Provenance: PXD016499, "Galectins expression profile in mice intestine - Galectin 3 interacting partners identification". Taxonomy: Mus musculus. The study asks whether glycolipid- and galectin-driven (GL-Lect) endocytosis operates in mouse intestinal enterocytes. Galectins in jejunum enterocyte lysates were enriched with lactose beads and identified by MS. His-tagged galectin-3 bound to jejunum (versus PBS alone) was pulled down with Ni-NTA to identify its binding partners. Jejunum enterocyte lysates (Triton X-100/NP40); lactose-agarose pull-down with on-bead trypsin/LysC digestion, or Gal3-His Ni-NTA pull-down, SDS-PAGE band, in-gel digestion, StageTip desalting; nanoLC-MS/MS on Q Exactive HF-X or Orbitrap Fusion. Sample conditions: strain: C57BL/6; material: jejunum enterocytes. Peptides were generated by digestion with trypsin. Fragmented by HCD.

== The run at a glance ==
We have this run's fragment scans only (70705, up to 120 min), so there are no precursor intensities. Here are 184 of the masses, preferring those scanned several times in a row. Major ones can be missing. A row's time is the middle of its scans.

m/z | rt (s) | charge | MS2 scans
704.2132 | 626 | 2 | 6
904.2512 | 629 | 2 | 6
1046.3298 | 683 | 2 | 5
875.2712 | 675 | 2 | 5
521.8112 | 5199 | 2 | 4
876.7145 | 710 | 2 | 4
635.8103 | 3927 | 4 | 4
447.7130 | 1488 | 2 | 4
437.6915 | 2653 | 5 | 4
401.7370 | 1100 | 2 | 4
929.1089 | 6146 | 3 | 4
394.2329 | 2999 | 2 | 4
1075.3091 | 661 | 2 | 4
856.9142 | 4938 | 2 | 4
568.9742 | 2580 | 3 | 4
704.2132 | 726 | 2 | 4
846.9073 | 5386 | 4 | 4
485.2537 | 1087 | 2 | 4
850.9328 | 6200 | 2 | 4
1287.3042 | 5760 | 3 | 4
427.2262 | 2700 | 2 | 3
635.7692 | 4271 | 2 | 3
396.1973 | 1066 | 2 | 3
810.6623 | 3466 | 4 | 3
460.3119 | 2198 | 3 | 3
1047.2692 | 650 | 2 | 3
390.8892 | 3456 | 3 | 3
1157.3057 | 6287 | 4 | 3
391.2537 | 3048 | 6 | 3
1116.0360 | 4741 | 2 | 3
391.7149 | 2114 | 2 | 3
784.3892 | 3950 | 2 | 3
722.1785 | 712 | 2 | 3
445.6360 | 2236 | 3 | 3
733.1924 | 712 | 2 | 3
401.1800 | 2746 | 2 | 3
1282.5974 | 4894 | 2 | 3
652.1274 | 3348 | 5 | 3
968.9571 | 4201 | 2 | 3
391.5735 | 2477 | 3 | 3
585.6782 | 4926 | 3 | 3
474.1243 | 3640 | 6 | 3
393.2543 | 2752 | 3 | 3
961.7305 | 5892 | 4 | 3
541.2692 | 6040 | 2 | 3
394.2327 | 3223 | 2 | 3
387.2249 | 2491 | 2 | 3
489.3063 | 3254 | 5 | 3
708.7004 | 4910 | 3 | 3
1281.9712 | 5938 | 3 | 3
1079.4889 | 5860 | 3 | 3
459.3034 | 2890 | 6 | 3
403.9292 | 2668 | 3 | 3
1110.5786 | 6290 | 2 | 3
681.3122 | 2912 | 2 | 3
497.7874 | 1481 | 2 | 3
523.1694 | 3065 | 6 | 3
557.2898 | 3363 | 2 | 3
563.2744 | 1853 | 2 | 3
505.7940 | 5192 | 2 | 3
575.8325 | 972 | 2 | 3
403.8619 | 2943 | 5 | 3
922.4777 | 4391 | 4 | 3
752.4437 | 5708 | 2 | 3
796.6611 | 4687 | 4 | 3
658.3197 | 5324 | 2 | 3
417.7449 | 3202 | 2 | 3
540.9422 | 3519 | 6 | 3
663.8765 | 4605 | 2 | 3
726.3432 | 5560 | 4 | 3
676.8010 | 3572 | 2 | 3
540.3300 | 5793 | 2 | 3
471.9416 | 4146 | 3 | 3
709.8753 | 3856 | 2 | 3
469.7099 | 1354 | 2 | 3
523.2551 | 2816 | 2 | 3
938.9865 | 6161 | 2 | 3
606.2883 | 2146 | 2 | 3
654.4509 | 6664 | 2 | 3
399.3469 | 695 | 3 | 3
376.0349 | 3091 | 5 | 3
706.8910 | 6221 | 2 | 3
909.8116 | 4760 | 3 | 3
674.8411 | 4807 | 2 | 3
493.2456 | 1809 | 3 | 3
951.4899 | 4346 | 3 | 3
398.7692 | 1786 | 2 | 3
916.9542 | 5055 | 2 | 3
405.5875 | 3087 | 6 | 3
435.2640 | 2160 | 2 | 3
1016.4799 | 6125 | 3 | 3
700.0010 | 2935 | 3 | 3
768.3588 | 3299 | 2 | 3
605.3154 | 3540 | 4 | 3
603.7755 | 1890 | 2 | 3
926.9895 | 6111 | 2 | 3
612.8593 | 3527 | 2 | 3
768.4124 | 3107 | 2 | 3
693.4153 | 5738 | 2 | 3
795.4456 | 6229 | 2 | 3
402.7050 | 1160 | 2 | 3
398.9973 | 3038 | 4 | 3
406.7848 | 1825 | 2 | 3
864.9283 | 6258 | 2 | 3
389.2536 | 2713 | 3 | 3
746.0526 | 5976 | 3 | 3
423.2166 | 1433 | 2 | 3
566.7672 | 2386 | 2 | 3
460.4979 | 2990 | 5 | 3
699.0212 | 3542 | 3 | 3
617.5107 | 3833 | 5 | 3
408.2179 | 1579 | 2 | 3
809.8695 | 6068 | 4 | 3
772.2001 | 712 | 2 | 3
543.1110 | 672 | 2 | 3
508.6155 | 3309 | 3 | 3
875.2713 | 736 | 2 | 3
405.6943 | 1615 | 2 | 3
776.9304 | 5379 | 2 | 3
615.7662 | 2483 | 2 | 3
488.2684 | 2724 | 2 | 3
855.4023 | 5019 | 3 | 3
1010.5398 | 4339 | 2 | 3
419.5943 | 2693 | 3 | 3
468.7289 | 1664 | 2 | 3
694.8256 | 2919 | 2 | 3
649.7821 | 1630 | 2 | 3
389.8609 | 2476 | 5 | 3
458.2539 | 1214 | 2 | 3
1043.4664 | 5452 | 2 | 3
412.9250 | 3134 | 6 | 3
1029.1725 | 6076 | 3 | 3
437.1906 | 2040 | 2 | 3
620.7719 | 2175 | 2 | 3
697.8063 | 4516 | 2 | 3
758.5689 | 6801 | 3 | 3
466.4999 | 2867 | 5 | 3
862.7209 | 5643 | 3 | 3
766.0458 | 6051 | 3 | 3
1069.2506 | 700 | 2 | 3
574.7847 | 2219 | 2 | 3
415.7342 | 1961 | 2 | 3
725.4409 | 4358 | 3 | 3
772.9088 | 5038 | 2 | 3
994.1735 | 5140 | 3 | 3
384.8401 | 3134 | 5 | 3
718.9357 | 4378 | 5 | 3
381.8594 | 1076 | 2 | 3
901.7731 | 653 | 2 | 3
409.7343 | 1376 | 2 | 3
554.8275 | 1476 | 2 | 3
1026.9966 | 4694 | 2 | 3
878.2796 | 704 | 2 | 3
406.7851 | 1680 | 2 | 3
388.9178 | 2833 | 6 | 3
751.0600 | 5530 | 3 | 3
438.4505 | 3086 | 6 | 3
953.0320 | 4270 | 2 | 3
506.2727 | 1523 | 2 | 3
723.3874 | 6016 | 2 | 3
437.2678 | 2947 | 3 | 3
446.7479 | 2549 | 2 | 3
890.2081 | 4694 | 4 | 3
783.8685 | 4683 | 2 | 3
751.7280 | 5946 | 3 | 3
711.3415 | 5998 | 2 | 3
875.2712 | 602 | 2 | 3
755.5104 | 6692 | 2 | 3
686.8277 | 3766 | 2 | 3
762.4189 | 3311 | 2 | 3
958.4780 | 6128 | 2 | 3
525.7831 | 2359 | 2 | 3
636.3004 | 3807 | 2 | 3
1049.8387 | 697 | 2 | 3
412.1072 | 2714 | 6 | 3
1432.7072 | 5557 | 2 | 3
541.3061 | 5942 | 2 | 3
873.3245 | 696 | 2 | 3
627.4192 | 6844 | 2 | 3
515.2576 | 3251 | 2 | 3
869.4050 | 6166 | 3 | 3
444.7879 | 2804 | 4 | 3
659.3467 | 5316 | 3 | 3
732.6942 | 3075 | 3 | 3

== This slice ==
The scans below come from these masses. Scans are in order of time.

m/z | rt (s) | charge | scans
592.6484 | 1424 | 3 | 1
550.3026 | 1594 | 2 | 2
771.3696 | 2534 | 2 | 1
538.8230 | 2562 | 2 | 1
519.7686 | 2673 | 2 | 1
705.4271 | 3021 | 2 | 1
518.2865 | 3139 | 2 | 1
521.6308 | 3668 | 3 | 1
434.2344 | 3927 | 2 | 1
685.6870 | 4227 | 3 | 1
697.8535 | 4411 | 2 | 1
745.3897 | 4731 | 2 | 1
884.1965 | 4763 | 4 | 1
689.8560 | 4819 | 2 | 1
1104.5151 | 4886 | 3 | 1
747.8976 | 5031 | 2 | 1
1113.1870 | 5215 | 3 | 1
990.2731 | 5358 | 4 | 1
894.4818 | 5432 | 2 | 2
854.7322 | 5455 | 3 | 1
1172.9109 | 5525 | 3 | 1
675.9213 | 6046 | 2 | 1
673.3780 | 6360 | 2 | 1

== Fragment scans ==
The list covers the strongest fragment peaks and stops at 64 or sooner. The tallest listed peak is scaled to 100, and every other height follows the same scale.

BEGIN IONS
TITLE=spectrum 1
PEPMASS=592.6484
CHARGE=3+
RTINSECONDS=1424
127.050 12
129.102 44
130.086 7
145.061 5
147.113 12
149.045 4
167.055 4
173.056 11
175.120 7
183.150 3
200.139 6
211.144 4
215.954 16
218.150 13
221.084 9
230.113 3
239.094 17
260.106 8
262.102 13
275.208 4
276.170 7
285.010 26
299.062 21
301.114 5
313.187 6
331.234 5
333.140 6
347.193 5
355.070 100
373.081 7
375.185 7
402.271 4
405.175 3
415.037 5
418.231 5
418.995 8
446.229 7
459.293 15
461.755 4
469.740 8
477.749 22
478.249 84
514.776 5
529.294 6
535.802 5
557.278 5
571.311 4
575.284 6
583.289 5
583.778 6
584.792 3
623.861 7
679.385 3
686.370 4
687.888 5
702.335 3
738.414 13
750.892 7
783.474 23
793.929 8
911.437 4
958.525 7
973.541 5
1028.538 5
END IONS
Peaks accounted for: 147.113 y1 | 275.208 y2 | 459.293 y4 | 783.474 y7 | 623.861 y11(2+) | 687.888 y12(2+) | 738.414 y13(2+) | 173.056 b2 | 301.114 b3 | 129.102 y1-H2O | 130.086 y1-NH3 | 793.929 y14-NH3(2+) | 145.061 a2
Likeliest peptide: GDQTQSTFKPVQPSKK
Estimated confidence: 99%

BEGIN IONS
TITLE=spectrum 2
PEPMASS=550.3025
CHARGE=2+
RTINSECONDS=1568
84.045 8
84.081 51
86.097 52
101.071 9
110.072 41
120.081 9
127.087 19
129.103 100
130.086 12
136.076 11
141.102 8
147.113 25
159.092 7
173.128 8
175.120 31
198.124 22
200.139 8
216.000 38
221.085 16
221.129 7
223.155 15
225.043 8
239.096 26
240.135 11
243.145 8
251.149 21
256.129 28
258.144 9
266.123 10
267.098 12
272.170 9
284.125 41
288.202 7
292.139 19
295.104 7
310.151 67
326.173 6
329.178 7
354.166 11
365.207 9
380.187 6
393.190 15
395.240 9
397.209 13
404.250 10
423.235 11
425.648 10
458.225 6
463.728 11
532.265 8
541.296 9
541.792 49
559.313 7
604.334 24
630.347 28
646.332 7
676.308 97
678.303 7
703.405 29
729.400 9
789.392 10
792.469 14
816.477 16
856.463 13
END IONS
Peaks accounted for: 147.113 y1 | 404.250 y3 | 604.334 y5 | 703.405 y6 | 816.477 y7 | 284.125 b2 | 397.209 b3 | 129.103 y1-H2O | 130.086 y1-NH3 | 258.144 y2-H2O | 267.098 b2-NH3 | 380.187 b3-NH3 | 127.087 a1 | 256.129 a2 | 541.296 precursor-H2O(2+) | 541.792 precursor-NH3(2+) | 458.225 int. AEKE | 84.045 E-H2O immonium | 84.081 K-NH3 immonium | 86.097 L/I immonium | 101.071 Q immonium
Likeliest peptide: [Delta:H(2)C(2)]-QEIVAEKEK
Estimated confidence: 80%
Competing matches: other - 20%

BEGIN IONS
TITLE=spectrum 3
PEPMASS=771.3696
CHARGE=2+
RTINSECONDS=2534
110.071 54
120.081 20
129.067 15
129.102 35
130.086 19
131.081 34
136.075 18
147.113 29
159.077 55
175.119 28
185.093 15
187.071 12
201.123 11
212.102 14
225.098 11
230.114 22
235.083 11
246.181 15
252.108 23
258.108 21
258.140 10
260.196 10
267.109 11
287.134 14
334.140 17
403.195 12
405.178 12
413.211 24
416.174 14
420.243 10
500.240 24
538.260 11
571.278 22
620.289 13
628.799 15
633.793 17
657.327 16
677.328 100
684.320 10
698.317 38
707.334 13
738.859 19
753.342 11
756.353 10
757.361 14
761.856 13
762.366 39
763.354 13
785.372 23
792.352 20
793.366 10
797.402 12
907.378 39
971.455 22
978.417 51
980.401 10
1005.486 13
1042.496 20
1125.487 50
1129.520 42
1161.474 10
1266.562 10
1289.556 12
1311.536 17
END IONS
Peaks accounted for: 147.113 y1 | 413.211 y3 | 500.240 y4 | 571.278 y5 | 757.361 y6 | 657.327 y11(2+) | 785.372 b7 | 971.455 b8 | 1042.496 b9 | 1129.520 b10 | 1266.562 b11 | 633.793 b11(2+) | 698.317 b12(2+) | 129.102 y1-H2O | 130.086 y1-NH3 | 258.140 y2-H2O | 762.366 precursor-H2O(2+) | 110.071 H immonium
Likeliest peptide: [Acetyl]-ADRDATLWASHEK
Estimated confidence: 99%
Probably mixed in: SAAGEFADDPC[Carbamidomethyl]SSVK, charge 2, m/z 770.83; its peaks: 159.077 b2 | 230.114 b3 | 246.181 y2 | 287.134 b4 | 416.174 b5 | 420.243 y4 | 677.328 y6 | 792.352 y7 | 907.378 y8 | 978.417 y9 | 1125.487 y10 | 1311.536 y12

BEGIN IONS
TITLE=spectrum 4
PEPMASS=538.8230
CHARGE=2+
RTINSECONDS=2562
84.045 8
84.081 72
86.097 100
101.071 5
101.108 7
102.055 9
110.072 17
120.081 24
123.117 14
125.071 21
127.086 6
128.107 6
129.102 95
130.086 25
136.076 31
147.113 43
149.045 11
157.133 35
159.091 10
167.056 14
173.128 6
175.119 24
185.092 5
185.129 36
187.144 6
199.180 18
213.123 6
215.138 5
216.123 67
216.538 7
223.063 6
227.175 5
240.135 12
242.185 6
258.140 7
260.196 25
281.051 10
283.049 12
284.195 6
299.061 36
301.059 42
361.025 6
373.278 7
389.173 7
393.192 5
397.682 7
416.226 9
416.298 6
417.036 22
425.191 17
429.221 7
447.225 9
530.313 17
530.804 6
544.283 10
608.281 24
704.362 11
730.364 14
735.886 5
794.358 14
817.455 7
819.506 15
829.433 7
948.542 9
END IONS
Peaks accounted for: 147.113 y1 | 260.196 y2 | 373.278 y3 | 819.506 y7 | 948.542 y8 | 258.140 b2 | 704.362 b6 | 817.455 b7 | 129.102 y1-H2O | 130.086 y1-NH3 | 242.185 y2-H2O | 240.135 b2-H2O | 101.108 a1 | 530.313 precursor-NH3(2+) | 447.225 int. TMTL | 84.045 E-H2O immonium | 84.081 K-NH3 immonium | 86.097 L/I immonium | 102.055 E immonium
Likeliest peptide: KETMTLILK
Estimated confidence: 99%

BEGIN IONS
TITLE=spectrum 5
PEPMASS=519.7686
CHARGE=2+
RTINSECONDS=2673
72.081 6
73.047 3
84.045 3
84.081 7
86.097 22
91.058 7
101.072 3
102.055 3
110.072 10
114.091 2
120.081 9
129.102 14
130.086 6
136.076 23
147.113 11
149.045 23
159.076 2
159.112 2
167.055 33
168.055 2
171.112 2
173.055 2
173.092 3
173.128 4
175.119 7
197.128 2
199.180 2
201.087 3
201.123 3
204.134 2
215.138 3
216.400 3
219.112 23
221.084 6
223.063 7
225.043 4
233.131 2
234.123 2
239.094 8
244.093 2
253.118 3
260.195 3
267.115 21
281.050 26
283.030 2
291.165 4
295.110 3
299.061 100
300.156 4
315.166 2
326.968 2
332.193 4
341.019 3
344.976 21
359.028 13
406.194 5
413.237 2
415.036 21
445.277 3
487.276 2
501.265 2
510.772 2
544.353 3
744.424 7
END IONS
Peaks accounted for: 147.113 y1 | 204.134 y2 | 332.193 y3 | 445.277 y4 | 744.424 y7 | 295.110 b2 | 129.102 y1-H2O | 130.086 y1-NH3 | 315.166 y3-NH3 | 267.115 a2 | 300.156 int. AEV | 413.237 int. AEVL | 72.081 V immonium | 84.045 E-H2O immonium | 84.081 K-NH3 immonium | 86.097 L/I immonium | 101.072 Q immonium | 102.055 E immonium | 136.076 Y immonium
Likeliest peptide: YMAEVLQGK
Estimated confidence: 99%

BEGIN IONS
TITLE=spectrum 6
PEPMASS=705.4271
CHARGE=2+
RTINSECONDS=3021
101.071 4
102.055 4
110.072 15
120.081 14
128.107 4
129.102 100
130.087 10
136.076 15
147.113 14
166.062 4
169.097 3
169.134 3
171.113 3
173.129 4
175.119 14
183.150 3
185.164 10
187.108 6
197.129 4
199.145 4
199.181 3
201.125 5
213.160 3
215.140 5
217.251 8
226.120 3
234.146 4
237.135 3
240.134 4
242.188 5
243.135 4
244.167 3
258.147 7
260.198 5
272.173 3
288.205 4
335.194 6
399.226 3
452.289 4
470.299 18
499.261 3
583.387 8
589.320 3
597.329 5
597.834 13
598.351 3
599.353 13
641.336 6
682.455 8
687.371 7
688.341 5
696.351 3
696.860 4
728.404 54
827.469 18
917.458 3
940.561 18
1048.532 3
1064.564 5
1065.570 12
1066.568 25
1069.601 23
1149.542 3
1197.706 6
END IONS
Peaks accounted for: 175.119 y1 | 728.404 y6 | 827.469 y7 | 940.561 y8 | 1069.601 y9 | 1197.706 y10 | 599.353 y10(2+) | 213.160 b2 | 470.299 b4 | 583.387 b5 | 682.455 b6 | 452.289 b4-H2O | 185.164 a2 | 101.071 Q immonium | 102.055 E immonium
Likeliest peptide: VLKELVPQNLTR
Estimated confidence: 99%

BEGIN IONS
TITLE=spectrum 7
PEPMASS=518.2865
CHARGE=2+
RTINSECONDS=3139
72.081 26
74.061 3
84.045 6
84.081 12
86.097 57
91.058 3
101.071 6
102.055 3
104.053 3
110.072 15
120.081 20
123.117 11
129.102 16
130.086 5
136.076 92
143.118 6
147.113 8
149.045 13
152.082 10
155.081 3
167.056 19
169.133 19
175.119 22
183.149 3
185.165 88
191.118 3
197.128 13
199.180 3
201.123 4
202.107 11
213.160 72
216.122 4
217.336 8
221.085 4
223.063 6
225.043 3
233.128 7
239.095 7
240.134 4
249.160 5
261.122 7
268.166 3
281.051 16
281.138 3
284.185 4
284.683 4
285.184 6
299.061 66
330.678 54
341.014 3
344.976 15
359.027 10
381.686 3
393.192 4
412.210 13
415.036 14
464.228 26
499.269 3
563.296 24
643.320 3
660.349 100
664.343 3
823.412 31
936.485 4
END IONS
Peaks accounted for: 175.119 y1 | 393.192 y3 | 464.228 y4 | 563.296 y5 | 660.349 y6 | 330.678 y6(2+) | 823.412 y7 | 412.210 y7(2+) | 213.160 b2 | 643.320 y6-NH3 | 185.165 a2 | 169.133 int. PV-CO | 197.128 int. PV | 233.128 int. YP-CO | 261.122 int. YP | 268.166 int. PVA | 72.081 V immonium | 86.097 L/I immonium | 104.053 M immonium | 136.076 Y immonium
Likeliest peptide: VLYPVASMR
Estimated confidence: 99%

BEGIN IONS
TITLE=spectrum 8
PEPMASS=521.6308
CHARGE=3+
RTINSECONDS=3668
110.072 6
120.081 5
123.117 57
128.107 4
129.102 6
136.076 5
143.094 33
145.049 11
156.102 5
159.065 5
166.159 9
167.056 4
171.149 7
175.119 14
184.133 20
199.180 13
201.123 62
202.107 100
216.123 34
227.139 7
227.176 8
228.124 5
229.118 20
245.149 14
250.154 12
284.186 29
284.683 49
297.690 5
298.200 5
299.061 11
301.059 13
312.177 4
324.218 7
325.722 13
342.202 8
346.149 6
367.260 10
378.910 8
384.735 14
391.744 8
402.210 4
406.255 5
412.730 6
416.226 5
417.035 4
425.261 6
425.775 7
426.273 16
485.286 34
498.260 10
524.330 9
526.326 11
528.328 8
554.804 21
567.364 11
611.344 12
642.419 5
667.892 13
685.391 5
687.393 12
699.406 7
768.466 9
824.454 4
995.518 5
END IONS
Peaks accounted for: 175.119 y1 | 312.177 y2 | 425.261 y3 | 524.330 y4 | 687.393 y5 | 824.454 y6 | 412.730 y6(2+) | 995.518 y8 | 498.260 y8(2+) | 554.804 y9(2+) | 611.344 y10(2+) | 667.892 y11(2+) | 229.118 b2 | 342.202 b3 | 201.123 a2 | 110.072 H immonium | 136.076 Y immonium
Likeliest peptide: DILLLGNHYVIHR
Estimated confidence: 99%

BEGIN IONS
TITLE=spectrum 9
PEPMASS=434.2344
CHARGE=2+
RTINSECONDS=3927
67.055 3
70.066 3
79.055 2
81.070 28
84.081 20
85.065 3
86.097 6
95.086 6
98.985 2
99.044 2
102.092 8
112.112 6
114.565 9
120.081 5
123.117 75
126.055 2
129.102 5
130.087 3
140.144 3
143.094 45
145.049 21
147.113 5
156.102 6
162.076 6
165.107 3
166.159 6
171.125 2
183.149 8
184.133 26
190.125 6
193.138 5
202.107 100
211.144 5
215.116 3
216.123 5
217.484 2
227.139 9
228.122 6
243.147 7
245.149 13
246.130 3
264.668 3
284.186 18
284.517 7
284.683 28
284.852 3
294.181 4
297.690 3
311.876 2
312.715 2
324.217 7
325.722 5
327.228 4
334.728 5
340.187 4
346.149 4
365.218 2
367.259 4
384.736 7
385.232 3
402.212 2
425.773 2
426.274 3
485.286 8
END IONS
Peaks accounted for: 147.113 y1 | 294.181 y2 | 365.218 y3 | 211.144 b2 | 340.187 b3 | 129.102 y1-H2O | 130.087 y1-NH3 | 112.112 a1 | 183.149 a2 | 84.081 K-NH3 immonium | 86.097 L/I immonium | 120.081 F immonium
Likeliest peptide: [Delta:H(2)C(2)]-IAEYAFK
Estimated confidence: 40%
Competing matches: other - 60%

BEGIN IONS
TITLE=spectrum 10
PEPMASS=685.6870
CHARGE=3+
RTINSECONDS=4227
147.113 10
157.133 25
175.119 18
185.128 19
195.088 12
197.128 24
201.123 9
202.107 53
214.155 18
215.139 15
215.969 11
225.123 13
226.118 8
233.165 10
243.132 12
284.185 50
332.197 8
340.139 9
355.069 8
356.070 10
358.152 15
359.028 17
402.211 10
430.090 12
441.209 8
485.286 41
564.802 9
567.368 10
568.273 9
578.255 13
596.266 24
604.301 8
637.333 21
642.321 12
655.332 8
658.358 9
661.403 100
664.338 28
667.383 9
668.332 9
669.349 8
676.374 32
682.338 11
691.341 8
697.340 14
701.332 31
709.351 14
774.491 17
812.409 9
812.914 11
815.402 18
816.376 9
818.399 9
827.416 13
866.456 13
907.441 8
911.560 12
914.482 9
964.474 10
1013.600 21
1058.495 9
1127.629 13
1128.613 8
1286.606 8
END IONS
Peaks accounted for: 147.113 y1 | 441.209 y3 | 701.332 y5 | 816.376 y6 | 1058.495 y8 | 1286.606 y10 | 815.402 y13(2+) | 907.441 y15(2+) | 637.333 y5-CH4SO | 691.341 y11-H2O(2+) | 225.123 b2-NH3 | 866.456 b8-H2O | 669.349 b12-NH3(2+) | 214.155 a2
Likeliest peptide: QLALETIDINKDPYFM[Oxidation]K
Estimated confidence: 99%

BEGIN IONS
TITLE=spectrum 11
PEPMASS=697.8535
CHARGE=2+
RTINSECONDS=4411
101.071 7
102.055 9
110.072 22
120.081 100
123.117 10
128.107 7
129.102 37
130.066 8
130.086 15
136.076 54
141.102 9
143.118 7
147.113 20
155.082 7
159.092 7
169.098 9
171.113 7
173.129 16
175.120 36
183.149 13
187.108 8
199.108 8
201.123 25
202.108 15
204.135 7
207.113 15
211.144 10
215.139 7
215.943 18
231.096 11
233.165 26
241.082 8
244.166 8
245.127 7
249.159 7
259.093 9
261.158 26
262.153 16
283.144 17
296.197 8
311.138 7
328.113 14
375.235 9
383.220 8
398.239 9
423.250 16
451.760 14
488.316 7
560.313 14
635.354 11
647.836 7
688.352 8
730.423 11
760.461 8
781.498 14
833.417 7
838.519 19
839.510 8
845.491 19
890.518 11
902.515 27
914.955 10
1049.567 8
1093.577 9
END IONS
Peaks accounted for: 175.120 y1 | 262.153 y2 | 375.235 y3 | 488.316 y4 | 635.354 y5 | 845.491 y7 | 423.250 y7(2+) | 902.515 y8 | 451.760 y8(2+) | 259.093 b2 | 245.127 y2-NH3 | 730.423 y6-H2O | 781.498 y7-CH4SO | 838.519 y8-CH4SO | 241.082 b2-H2O | 328.113 b3-H2O | 102.055 a1 | 231.096 a2 | 120.081 F immonium
Likeliest peptide: EESFGPIM[Oxidation]IISR
Estimated confidence: 99%

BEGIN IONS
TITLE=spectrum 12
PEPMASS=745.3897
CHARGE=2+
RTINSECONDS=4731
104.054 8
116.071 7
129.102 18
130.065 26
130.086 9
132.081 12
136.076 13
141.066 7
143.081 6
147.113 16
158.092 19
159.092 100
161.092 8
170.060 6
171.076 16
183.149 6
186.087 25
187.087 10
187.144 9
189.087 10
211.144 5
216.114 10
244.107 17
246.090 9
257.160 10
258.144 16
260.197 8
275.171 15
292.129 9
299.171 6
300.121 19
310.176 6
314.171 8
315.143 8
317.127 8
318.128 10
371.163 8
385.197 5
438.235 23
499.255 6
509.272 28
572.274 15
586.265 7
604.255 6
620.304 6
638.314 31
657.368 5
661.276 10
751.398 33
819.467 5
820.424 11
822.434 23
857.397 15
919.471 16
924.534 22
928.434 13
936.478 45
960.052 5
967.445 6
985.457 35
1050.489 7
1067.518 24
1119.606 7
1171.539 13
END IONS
Peaks accounted for: 147.113 y1 | 310.176 y2 | 820.424 y6 | 1119.606 y9 | 186.087 b2 | 371.163 b4 | 1067.518 b10 | 129.102 y1-H2O | 130.086 y1-NH3 | 1050.489 b10-NH3 | 158.092 a2 | 136.076 Y immonium
Likeliest peptide: NANASLVYSFLYK
Estimated confidence: 99%

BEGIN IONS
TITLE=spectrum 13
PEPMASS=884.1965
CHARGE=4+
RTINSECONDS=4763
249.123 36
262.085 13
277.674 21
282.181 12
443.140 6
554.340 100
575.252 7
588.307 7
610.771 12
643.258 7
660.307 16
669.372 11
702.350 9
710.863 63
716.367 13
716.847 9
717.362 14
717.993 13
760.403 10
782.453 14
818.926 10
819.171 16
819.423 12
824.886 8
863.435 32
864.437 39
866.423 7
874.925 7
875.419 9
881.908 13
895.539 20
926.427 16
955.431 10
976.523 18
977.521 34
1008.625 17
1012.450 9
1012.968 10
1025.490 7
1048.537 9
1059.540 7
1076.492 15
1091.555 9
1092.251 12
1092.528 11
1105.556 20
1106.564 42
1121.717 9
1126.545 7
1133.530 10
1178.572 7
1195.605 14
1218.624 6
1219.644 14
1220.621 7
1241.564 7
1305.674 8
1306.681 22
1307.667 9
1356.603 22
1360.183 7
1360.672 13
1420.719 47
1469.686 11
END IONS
Peaks accounted for: 554.340 y5 | 277.674 y5(2+) | 669.372 y6 | 782.453 y7 | 895.539 y8 | 1008.625 y9 | 1121.717 y10 | 1091.555 y29(3+) | 818.926 y29(4+) | 262.085 b2 | 955.431 b17(2+) | 1012.450 b18(2+) | 819.171 y29(4+) 13C | 819.423 y29(4+) 13C2
Likeliest peptide: C[Carbamidomethyl]TPPIEASQC[Carbamidomethyl]HEAVLTDNFNQLLLLDPPGKR
Estimated confidence: 90%

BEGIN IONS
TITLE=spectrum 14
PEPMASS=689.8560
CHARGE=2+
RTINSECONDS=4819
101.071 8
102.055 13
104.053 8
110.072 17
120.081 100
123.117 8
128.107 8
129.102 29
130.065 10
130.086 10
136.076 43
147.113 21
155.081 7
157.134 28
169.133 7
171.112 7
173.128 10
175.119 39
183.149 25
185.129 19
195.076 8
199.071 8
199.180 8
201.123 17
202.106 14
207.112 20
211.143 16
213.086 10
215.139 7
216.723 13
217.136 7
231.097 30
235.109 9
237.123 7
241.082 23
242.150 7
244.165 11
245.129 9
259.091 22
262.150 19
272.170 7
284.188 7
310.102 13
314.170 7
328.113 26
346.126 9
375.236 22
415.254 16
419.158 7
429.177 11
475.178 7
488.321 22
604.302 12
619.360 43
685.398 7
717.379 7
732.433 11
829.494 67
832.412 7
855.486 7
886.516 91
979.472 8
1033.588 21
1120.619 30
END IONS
Against scan 11, this peptide measures about 16.00 Da lighter. Recurring here: that scan's b2, y1, y2, y3 and y4. Shifted by that mass, divided by the ion's charge: that scan's y5 to 619.360, y7 to 829.494, y7(2+) to 415.254, y8 to 886.516.
Peaks accounted for: 175.119 y1 | 262.150 y2 | 375.236 y3 | 488.321 y4 | 619.360 y5 | 732.433 y6 | 829.494 y7 | 415.254 y7(2+) | 886.516 y8 | 1033.588 y9 | 1120.619 y10 | 259.091 b2 | 346.126 b3 | 245.129 y2-NH3 | 241.082 b2-H2O | 328.113 b3-H2O | 475.178 b4-H2O | 102.055 a1 | 231.097 a2 | 155.081 int. GP | 173.128 int. IS-CO | 183.149 int. PI-CO | 201.123 int. IS | 207.112 int. SF-CO | 211.143 int. PI | 235.109 int. SF | 104.053 M immonium | 120.081 F immonium
Likeliest peptide: EESFGPIMIISR
Estimated confidence: 99%

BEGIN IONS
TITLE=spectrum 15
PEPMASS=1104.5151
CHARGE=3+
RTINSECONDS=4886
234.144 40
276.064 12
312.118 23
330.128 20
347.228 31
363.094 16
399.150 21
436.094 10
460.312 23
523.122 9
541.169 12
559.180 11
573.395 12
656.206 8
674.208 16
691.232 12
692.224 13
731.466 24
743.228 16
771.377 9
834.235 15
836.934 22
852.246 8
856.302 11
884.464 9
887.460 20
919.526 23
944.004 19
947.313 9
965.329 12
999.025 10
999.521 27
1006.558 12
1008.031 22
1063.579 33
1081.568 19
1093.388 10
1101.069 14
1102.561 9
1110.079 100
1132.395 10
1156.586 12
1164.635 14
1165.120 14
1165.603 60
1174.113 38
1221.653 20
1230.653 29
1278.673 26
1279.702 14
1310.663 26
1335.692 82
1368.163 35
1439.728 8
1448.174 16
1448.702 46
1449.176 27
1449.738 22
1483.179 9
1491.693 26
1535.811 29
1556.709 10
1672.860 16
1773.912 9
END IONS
Peaks accounted for: 234.144 y2 | 347.228 y3 | 460.312 y4 | 573.395 y5 | 731.466 y7 | 919.526 y9 | 1006.558 y10 | 1063.579 y11 | 1164.635 y12 | 1221.653 y13 | 1278.673 y14 | 1335.692 y15 | 1535.811 y17 | 1672.860 y18 | 836.934 y18(2+) | 1773.912 y19 | 887.460 y19(2+) | 944.004 y20(2+) | 1008.031 y21(2+) | 1081.568 y22(2+) | 1110.079 y23(2+) | 1174.113 y24(2+) | 1230.653 y25(2+) | 1310.663 y26(2+) | 1368.163 y27(2+) | 1448.174 y28(2+) | 1491.693 y29(2+) | 330.128 b3 | 692.224 b6 | 852.246 b7 | 965.329 b8 | 1093.388 b9 | 999.025 y21-H2O(2+) | 999.521 y21-NH3(2+) | 1101.069 y23-H2O(2+) | 1165.603 y24-NH3(2+) | 312.118 b3-H2O | 399.150 b4-H2O | 559.180 b5-H2O | 674.208 b6-H2O | 834.235 b7-H2O | 947.313 b8-H2O | 1132.395 b10-H2O | 276.064 int. C[Carbamidomethyl]D | 363.094 int. SC[Carbamidomethyl]D | 436.094 int. C[Carbamidomethyl]DC[Carbamidomethyl] | 523.122 int. SC[Carbamidomethyl]DC[Carbamidomethyl]
Likeliest peptide: EAESC[Carbamidomethyl]DC[Carbamidomethyl]LQGFQLTHSLGGGTGSGMGTLLISK
Estimated confidence: 99%

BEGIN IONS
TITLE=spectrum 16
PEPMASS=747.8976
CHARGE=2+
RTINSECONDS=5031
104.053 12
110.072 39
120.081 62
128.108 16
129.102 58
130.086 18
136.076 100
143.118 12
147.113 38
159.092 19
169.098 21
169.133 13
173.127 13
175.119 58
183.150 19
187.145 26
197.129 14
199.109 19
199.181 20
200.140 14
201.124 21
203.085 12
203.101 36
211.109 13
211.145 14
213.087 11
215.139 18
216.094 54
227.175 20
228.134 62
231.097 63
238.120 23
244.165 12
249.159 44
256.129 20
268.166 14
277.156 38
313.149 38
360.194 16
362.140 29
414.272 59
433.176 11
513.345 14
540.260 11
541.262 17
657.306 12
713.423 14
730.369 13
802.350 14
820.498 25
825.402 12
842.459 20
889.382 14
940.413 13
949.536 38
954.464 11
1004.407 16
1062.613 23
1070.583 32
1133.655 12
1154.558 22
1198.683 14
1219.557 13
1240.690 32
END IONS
Peaks accounted for: 147.113 y1 | 820.498 y7 | 949.536 y8 | 1062.613 y9 | 1133.655 y10 | 231.097 b2 | 362.140 b3 | 433.176 b4 | 129.102 y1-H2O | 130.086 y1-NH3 | 213.087 b2-H2O | 203.101 a2 | 104.053 M immonium | 120.081 F immonium
Likeliest peptide: TEMALEATQLFLK
Estimated confidence: 99%

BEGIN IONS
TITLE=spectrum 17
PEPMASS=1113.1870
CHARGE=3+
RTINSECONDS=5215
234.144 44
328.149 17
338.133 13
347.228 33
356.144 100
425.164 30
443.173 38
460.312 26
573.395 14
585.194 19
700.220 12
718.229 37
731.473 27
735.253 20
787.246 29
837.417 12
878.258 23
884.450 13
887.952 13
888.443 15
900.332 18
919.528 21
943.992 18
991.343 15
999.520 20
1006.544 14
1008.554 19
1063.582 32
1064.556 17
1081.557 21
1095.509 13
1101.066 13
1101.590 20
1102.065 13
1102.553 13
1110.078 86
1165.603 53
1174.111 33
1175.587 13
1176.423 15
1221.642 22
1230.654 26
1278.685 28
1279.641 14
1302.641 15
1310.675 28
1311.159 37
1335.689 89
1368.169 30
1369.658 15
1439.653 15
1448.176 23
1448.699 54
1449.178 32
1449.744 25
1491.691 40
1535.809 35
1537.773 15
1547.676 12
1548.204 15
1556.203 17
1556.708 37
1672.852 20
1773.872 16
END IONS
Against scan 15, this peptide measures about 26.02 Da heavier. Shared peaks include scan 15's y22(2+), y23(2+), y24(2+), y25(2+), y26(2+), y27(2+), y28(2+) and y29(2+). Shifted by that mass: that scan's b3 to 356.144, b6 to 718.229, b7 to 878.258, b8 to 991.343.
Peaks accounted for: 234.144 y2 | 347.228 y3 | 460.312 y4 | 573.395 y5 | 731.473 y7 | 919.528 y9 | 1006.544 y10 | 1063.582 y11 | 1221.642 y13 | 1278.685 y14 | 1335.689 y15 | 1535.809 y17 | 1672.852 y18 | 943.992 y20(2+) | 1081.557 y22(2+) | 1110.078 y23(2+) | 1174.111 y24(2+) | 1230.654 y25(2+) | 1310.675 y26(2+) | 1368.169 y27(2+) | 1448.176 y28(2+) | 1491.691 y29(2+) | 1556.203 y30(2+) | 356.144 b3 | 443.173 b4 | 718.229 b6 | 878.258 b7 | 991.343 b8 | 1176.423 b10 | 1439.653 b28(2+) | 999.520 y21-NH3(2+) | 1101.066 y23-H2O(2+) | 1165.603 y24-NH3(2+) | 338.133 b3-H2O | 425.164 b4-H2O | 585.194 b5-H2O | 700.220 b6-H2O | 328.149 a3 | 1556.708 y30(2+) 13C
Likeliest peptide: [Delta:H(2)C(2)]-EAESC[Carbamidomethyl]DC[Carbamidomethyl]LQGFQLTHSLGGGTGSGMGTLLISK
Estimated confidence: 85%
Competing matches: other - 15%

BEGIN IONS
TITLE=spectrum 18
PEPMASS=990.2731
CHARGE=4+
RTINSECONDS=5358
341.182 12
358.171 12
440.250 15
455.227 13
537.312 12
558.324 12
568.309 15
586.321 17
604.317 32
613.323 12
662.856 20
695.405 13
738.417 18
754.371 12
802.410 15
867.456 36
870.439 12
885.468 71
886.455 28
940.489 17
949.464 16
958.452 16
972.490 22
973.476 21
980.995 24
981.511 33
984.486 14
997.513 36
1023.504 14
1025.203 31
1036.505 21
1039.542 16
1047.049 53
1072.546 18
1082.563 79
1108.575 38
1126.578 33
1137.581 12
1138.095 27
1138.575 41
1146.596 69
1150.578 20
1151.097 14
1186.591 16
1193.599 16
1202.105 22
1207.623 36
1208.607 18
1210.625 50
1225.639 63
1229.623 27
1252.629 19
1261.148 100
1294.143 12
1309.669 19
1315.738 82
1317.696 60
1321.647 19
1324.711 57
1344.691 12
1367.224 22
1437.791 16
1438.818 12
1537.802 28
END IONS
Peaks accounted for: 1315.738 y11 | 940.489 y15(2+) | 997.513 y16(2+) | 1047.049 y17(2+) | 1082.563 y18(2+) | 1146.596 y19(2+) | 1210.625 y20(2+) | 1261.148 y21(2+) | 1317.696 y22(2+) | 1367.224 y23(2+) | 1025.203 y27(3+) | 586.321 b7 | 885.468 b10 | 1039.542 b12 | 1126.578 b13 | 1225.639 b14 | 1324.711 b15 | 1437.791 b16 | 1137.581 y19-H2O(2+) | 1202.105 y20-NH3(2+) | 1252.629 y21-NH3(2+) | 341.182 b4-H2O | 455.227 b6-H2O | 568.309 b7-H2O | 738.417 b9-H2O | 867.456 b10-H2O | 1108.575 b13-H2O | 1207.623 b14-H2O | 558.324 a7 | 358.171 int. TQQ | 440.250 int. PGSVV
Likeliest peptide: IGTSGGIGLEPGSVVITQQAVNEC[Carbamidomethyl]FKPEFEQIVLGKR
Estimated confidence: 90%

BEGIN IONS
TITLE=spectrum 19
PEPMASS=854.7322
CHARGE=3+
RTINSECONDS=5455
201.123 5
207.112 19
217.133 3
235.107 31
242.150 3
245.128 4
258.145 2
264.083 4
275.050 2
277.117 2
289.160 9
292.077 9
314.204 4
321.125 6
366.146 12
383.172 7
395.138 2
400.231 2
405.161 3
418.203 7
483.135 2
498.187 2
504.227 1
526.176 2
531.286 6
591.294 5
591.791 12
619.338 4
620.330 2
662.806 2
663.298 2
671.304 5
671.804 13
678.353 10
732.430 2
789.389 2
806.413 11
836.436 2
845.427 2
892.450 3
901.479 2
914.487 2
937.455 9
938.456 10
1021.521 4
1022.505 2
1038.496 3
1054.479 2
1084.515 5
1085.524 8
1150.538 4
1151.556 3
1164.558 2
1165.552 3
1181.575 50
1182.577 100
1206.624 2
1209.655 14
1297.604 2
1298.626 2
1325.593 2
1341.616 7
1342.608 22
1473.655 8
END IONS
Peaks accounted for: 619.338 y6 | 732.430 y7 | 892.450 y8 | 1150.538 y10 | 1297.604 y11 | 242.150 b2 | 258.145 y5-NH3(2+)
Likeliest peptide: LQEFQNFEQTFEEC[Carbamidomethyl]ISQSAVK
Estimated confidence: 90%
Probably mixed in: AYMC[Carbamidomethyl]PFMQFIEGGR, charge 2, m/z 853.88; its peaks: 235.107 b2 | 289.160 y3 | 366.146 b3 | 418.203 y4 | 526.176 b4 | 531.286 y5 | 678.353 y6 | 806.413 y7 | 937.455 y8 | 1084.515 y9 | 1181.575 y10

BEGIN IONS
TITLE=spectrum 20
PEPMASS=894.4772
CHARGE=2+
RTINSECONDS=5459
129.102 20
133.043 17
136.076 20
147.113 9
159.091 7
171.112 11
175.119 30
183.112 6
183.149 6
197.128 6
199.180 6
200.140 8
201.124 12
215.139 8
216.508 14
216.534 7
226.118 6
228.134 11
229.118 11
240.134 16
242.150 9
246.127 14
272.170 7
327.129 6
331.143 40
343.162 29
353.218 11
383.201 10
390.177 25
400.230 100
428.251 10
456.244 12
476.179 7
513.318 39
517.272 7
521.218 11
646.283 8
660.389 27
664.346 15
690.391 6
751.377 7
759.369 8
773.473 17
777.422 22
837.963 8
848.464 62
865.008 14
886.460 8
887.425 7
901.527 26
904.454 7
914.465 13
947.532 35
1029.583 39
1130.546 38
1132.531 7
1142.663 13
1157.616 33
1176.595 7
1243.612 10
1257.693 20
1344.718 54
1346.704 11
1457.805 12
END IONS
Peaks accounted for: 175.119 y1 | 400.230 y3 | 513.318 y4 | 660.389 y5 | 773.473 y6 | 901.527 y7 | 1029.583 y8 | 1142.663 y9 | 1257.693 y10 | 1344.718 y11 | 1457.805 y12 | 171.112 b2 | 331.143 b3 | 646.283 b6 | 759.369 b7 | 887.425 b8 | 383.201 y3-NH3 | 664.346 y11-NH3(2+) | 183.112 int. LS-H2O | 201.124 int. LS | 226.118 int. PQ | 229.118 int. DI | 242.150 int. IQ | 476.179 int. C[Carbamidomethyl]LSD | 517.272 int. QQLF | 133.043 C(cam) immonium
Likeliest peptide: VAC[Carbamidomethyl]LSDIQQLFLPQR
Estimated confidence: 99%

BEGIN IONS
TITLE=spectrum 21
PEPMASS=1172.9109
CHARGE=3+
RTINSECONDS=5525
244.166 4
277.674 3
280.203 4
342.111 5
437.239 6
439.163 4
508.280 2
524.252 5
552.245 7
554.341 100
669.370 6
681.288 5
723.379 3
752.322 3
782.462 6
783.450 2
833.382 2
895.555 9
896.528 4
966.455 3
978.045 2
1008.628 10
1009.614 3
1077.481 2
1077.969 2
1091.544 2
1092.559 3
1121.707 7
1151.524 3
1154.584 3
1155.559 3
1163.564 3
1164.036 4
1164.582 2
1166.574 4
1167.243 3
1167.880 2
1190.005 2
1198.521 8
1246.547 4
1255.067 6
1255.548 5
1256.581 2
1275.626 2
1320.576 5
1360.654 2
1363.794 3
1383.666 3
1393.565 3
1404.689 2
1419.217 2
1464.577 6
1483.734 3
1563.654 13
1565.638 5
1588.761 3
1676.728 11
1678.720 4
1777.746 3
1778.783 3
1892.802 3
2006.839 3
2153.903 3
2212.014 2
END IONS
Relative to scan 13, the neutral mass is about 17.05 Da lighter. Shared peaks include scan 13's y5, y5(2+), y6, y7, y9 and y10.
Peaks accounted for: 554.341 y5 | 277.674 y5(2+) | 669.370 y6 | 782.462 y7 | 1008.628 y9 | 1121.707 y10 | 1363.794 y12 | 342.111 b3 | 439.163 b4 | 552.245 b5 | 681.288 b6 | 752.322 b7 | 1393.565 b12 | 1464.577 b13 | 1563.654 b14 | 1676.728 b15 | 1892.802 b17 | 2006.839 b18 | 2153.903 b19 | 1077.481 b19(2+) | 1198.521 b21(2+) | 1255.067 b22(2+) | 1190.005 b21-NH3(2+) | 1246.547 b22-NH3(2+) | 524.252 a5 | 1167.243 precursor-NH3(3+) | 437.239 int. PPIE
Likeliest peptide: C[Pyro-carbamidomethyl]TPPIEASQC[Carbamidomethyl]HEAVLTDNFNQLLLLDPPGKR
Estimated confidence: 70%
Competing matches: other - 30%

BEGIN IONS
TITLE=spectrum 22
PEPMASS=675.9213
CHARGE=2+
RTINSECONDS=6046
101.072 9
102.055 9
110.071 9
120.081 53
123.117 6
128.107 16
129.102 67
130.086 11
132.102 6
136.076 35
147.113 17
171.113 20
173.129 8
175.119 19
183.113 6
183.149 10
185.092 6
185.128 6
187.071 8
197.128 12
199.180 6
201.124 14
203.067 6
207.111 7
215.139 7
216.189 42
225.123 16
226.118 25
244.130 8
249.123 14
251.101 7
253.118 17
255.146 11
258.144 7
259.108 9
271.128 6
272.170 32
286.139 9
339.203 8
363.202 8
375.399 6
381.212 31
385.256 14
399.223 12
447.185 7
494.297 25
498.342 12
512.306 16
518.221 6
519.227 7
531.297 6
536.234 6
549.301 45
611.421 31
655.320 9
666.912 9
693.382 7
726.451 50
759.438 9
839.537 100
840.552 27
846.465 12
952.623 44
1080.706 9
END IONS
Peaks accounted for: 175.119 y1 | 272.170 y2 | 385.256 y3 | 498.342 y4 | 611.421 y5 | 726.451 y6 | 839.537 y7 | 952.623 y8 | 1080.706 y9 | 271.128 b2 | 399.223 b3 | 512.306 b4 | 255.146 y2-NH3 | 253.118 b2-H2O | 381.212 b3-H2O | 494.297 b4-H2O | 128.107 a1 | 666.912 precursor-H2O(2+) | 244.130 int. DK
Likeliest peptide: [Acetyl]-LDKIIDLIIPR
Estimated confidence: 85%
Competing matches: other - 15%

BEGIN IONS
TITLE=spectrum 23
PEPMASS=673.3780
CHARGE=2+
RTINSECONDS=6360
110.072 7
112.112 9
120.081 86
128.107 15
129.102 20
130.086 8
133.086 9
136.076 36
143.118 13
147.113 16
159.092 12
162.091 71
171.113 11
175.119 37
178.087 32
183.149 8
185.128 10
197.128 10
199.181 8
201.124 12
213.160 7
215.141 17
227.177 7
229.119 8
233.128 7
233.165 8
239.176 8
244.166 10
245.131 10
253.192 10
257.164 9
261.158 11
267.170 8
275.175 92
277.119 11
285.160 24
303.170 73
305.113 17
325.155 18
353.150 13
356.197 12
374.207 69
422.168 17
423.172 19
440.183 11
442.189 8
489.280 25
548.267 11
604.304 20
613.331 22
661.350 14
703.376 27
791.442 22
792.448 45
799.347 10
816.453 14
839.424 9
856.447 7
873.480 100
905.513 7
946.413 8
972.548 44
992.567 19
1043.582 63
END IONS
Peaks accounted for: 175.119 y1 | 489.280 y4 | 604.304 y5 | 703.376 y6 | 816.453 y7 | 873.480 y8 | 972.548 y9 | 1043.582 y10 | 303.170 b2 | 374.207 b3 | 257.164 y2-NH3 | 856.447 y8-NH3 | 285.160 b2-H2O | 356.197 b3-H2O | 162.091 a1 | 275.175 a2 | 143.118 int. AV-CO | 171.113 int. AV | 185.128 int. LA | 201.124 int. TV | 213.160 int. LV | 120.081 F immonium
Likeliest peptide: [Acetyl]-FLAVGLVDNTVR
Estimated confidence: 70%
Competing matches: other - 30%

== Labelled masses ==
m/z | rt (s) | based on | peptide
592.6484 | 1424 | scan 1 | GDQTQSTFKPVQPSKK
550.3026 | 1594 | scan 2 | [Delta:H(2)C(2)]-QEIVAEKEK (uncertain)
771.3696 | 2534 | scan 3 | [Acetyl]-ADRDATLWASHEK
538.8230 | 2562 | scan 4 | KETMTLILK
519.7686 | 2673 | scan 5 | YMAEVLQGK
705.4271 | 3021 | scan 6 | VLKELVPQNLTR
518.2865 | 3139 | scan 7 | VLYPVASMR
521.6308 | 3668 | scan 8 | DILLLGNHYVIHR
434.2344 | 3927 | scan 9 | [Delta:H(2)C(2)]-IAEYAFK (only a guess)
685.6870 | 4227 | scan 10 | QLALETIDINKDPYFM[Oxidation]K
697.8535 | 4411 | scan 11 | EESFGPIM[Oxidation]IISR
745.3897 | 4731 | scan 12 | NANASLVYSFLYK
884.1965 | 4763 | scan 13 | C[Carbamidomethyl]TPPIEASQC[Carbamidomethyl]HEAVLTDNFNQLLLLDPPGKR
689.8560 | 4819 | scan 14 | EESFGPIMIISR
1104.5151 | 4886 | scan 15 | EAESC[Carbamidomethyl]DC[Carbamidomethyl]LQGFQLTHSLGGGTGSGMGTLLISK
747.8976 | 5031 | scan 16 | TEMALEATQLFLK
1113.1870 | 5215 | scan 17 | [Delta:H(2)C(2)]-EAESC[Carbamidomethyl]DC[Carbamidomethyl]LQGFQLTHSLGGGTGSGMGTLLISK
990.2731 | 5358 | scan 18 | IGTSGGIGLEPGSVVITQQAVNEC[Carbamidomethyl]FKPEFEQIVLGKR
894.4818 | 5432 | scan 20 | VAC[Carbamidomethyl]LSDIQQLFLPQR
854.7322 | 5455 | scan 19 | LQEFQNFEQTFEEC[Carbamidomethyl]ISQSAVK
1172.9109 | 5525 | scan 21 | C[Pyro-carbamidomethyl]TPPIEASQC[Carbamidomethyl]HEAVLTDNFNQLLLLDPPGKR (uncertain)
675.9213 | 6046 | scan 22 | [Acetyl]-LDKIIDLIIPR
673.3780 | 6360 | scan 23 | [Acetyl]-FLAVGLVDNTVR (uncertain)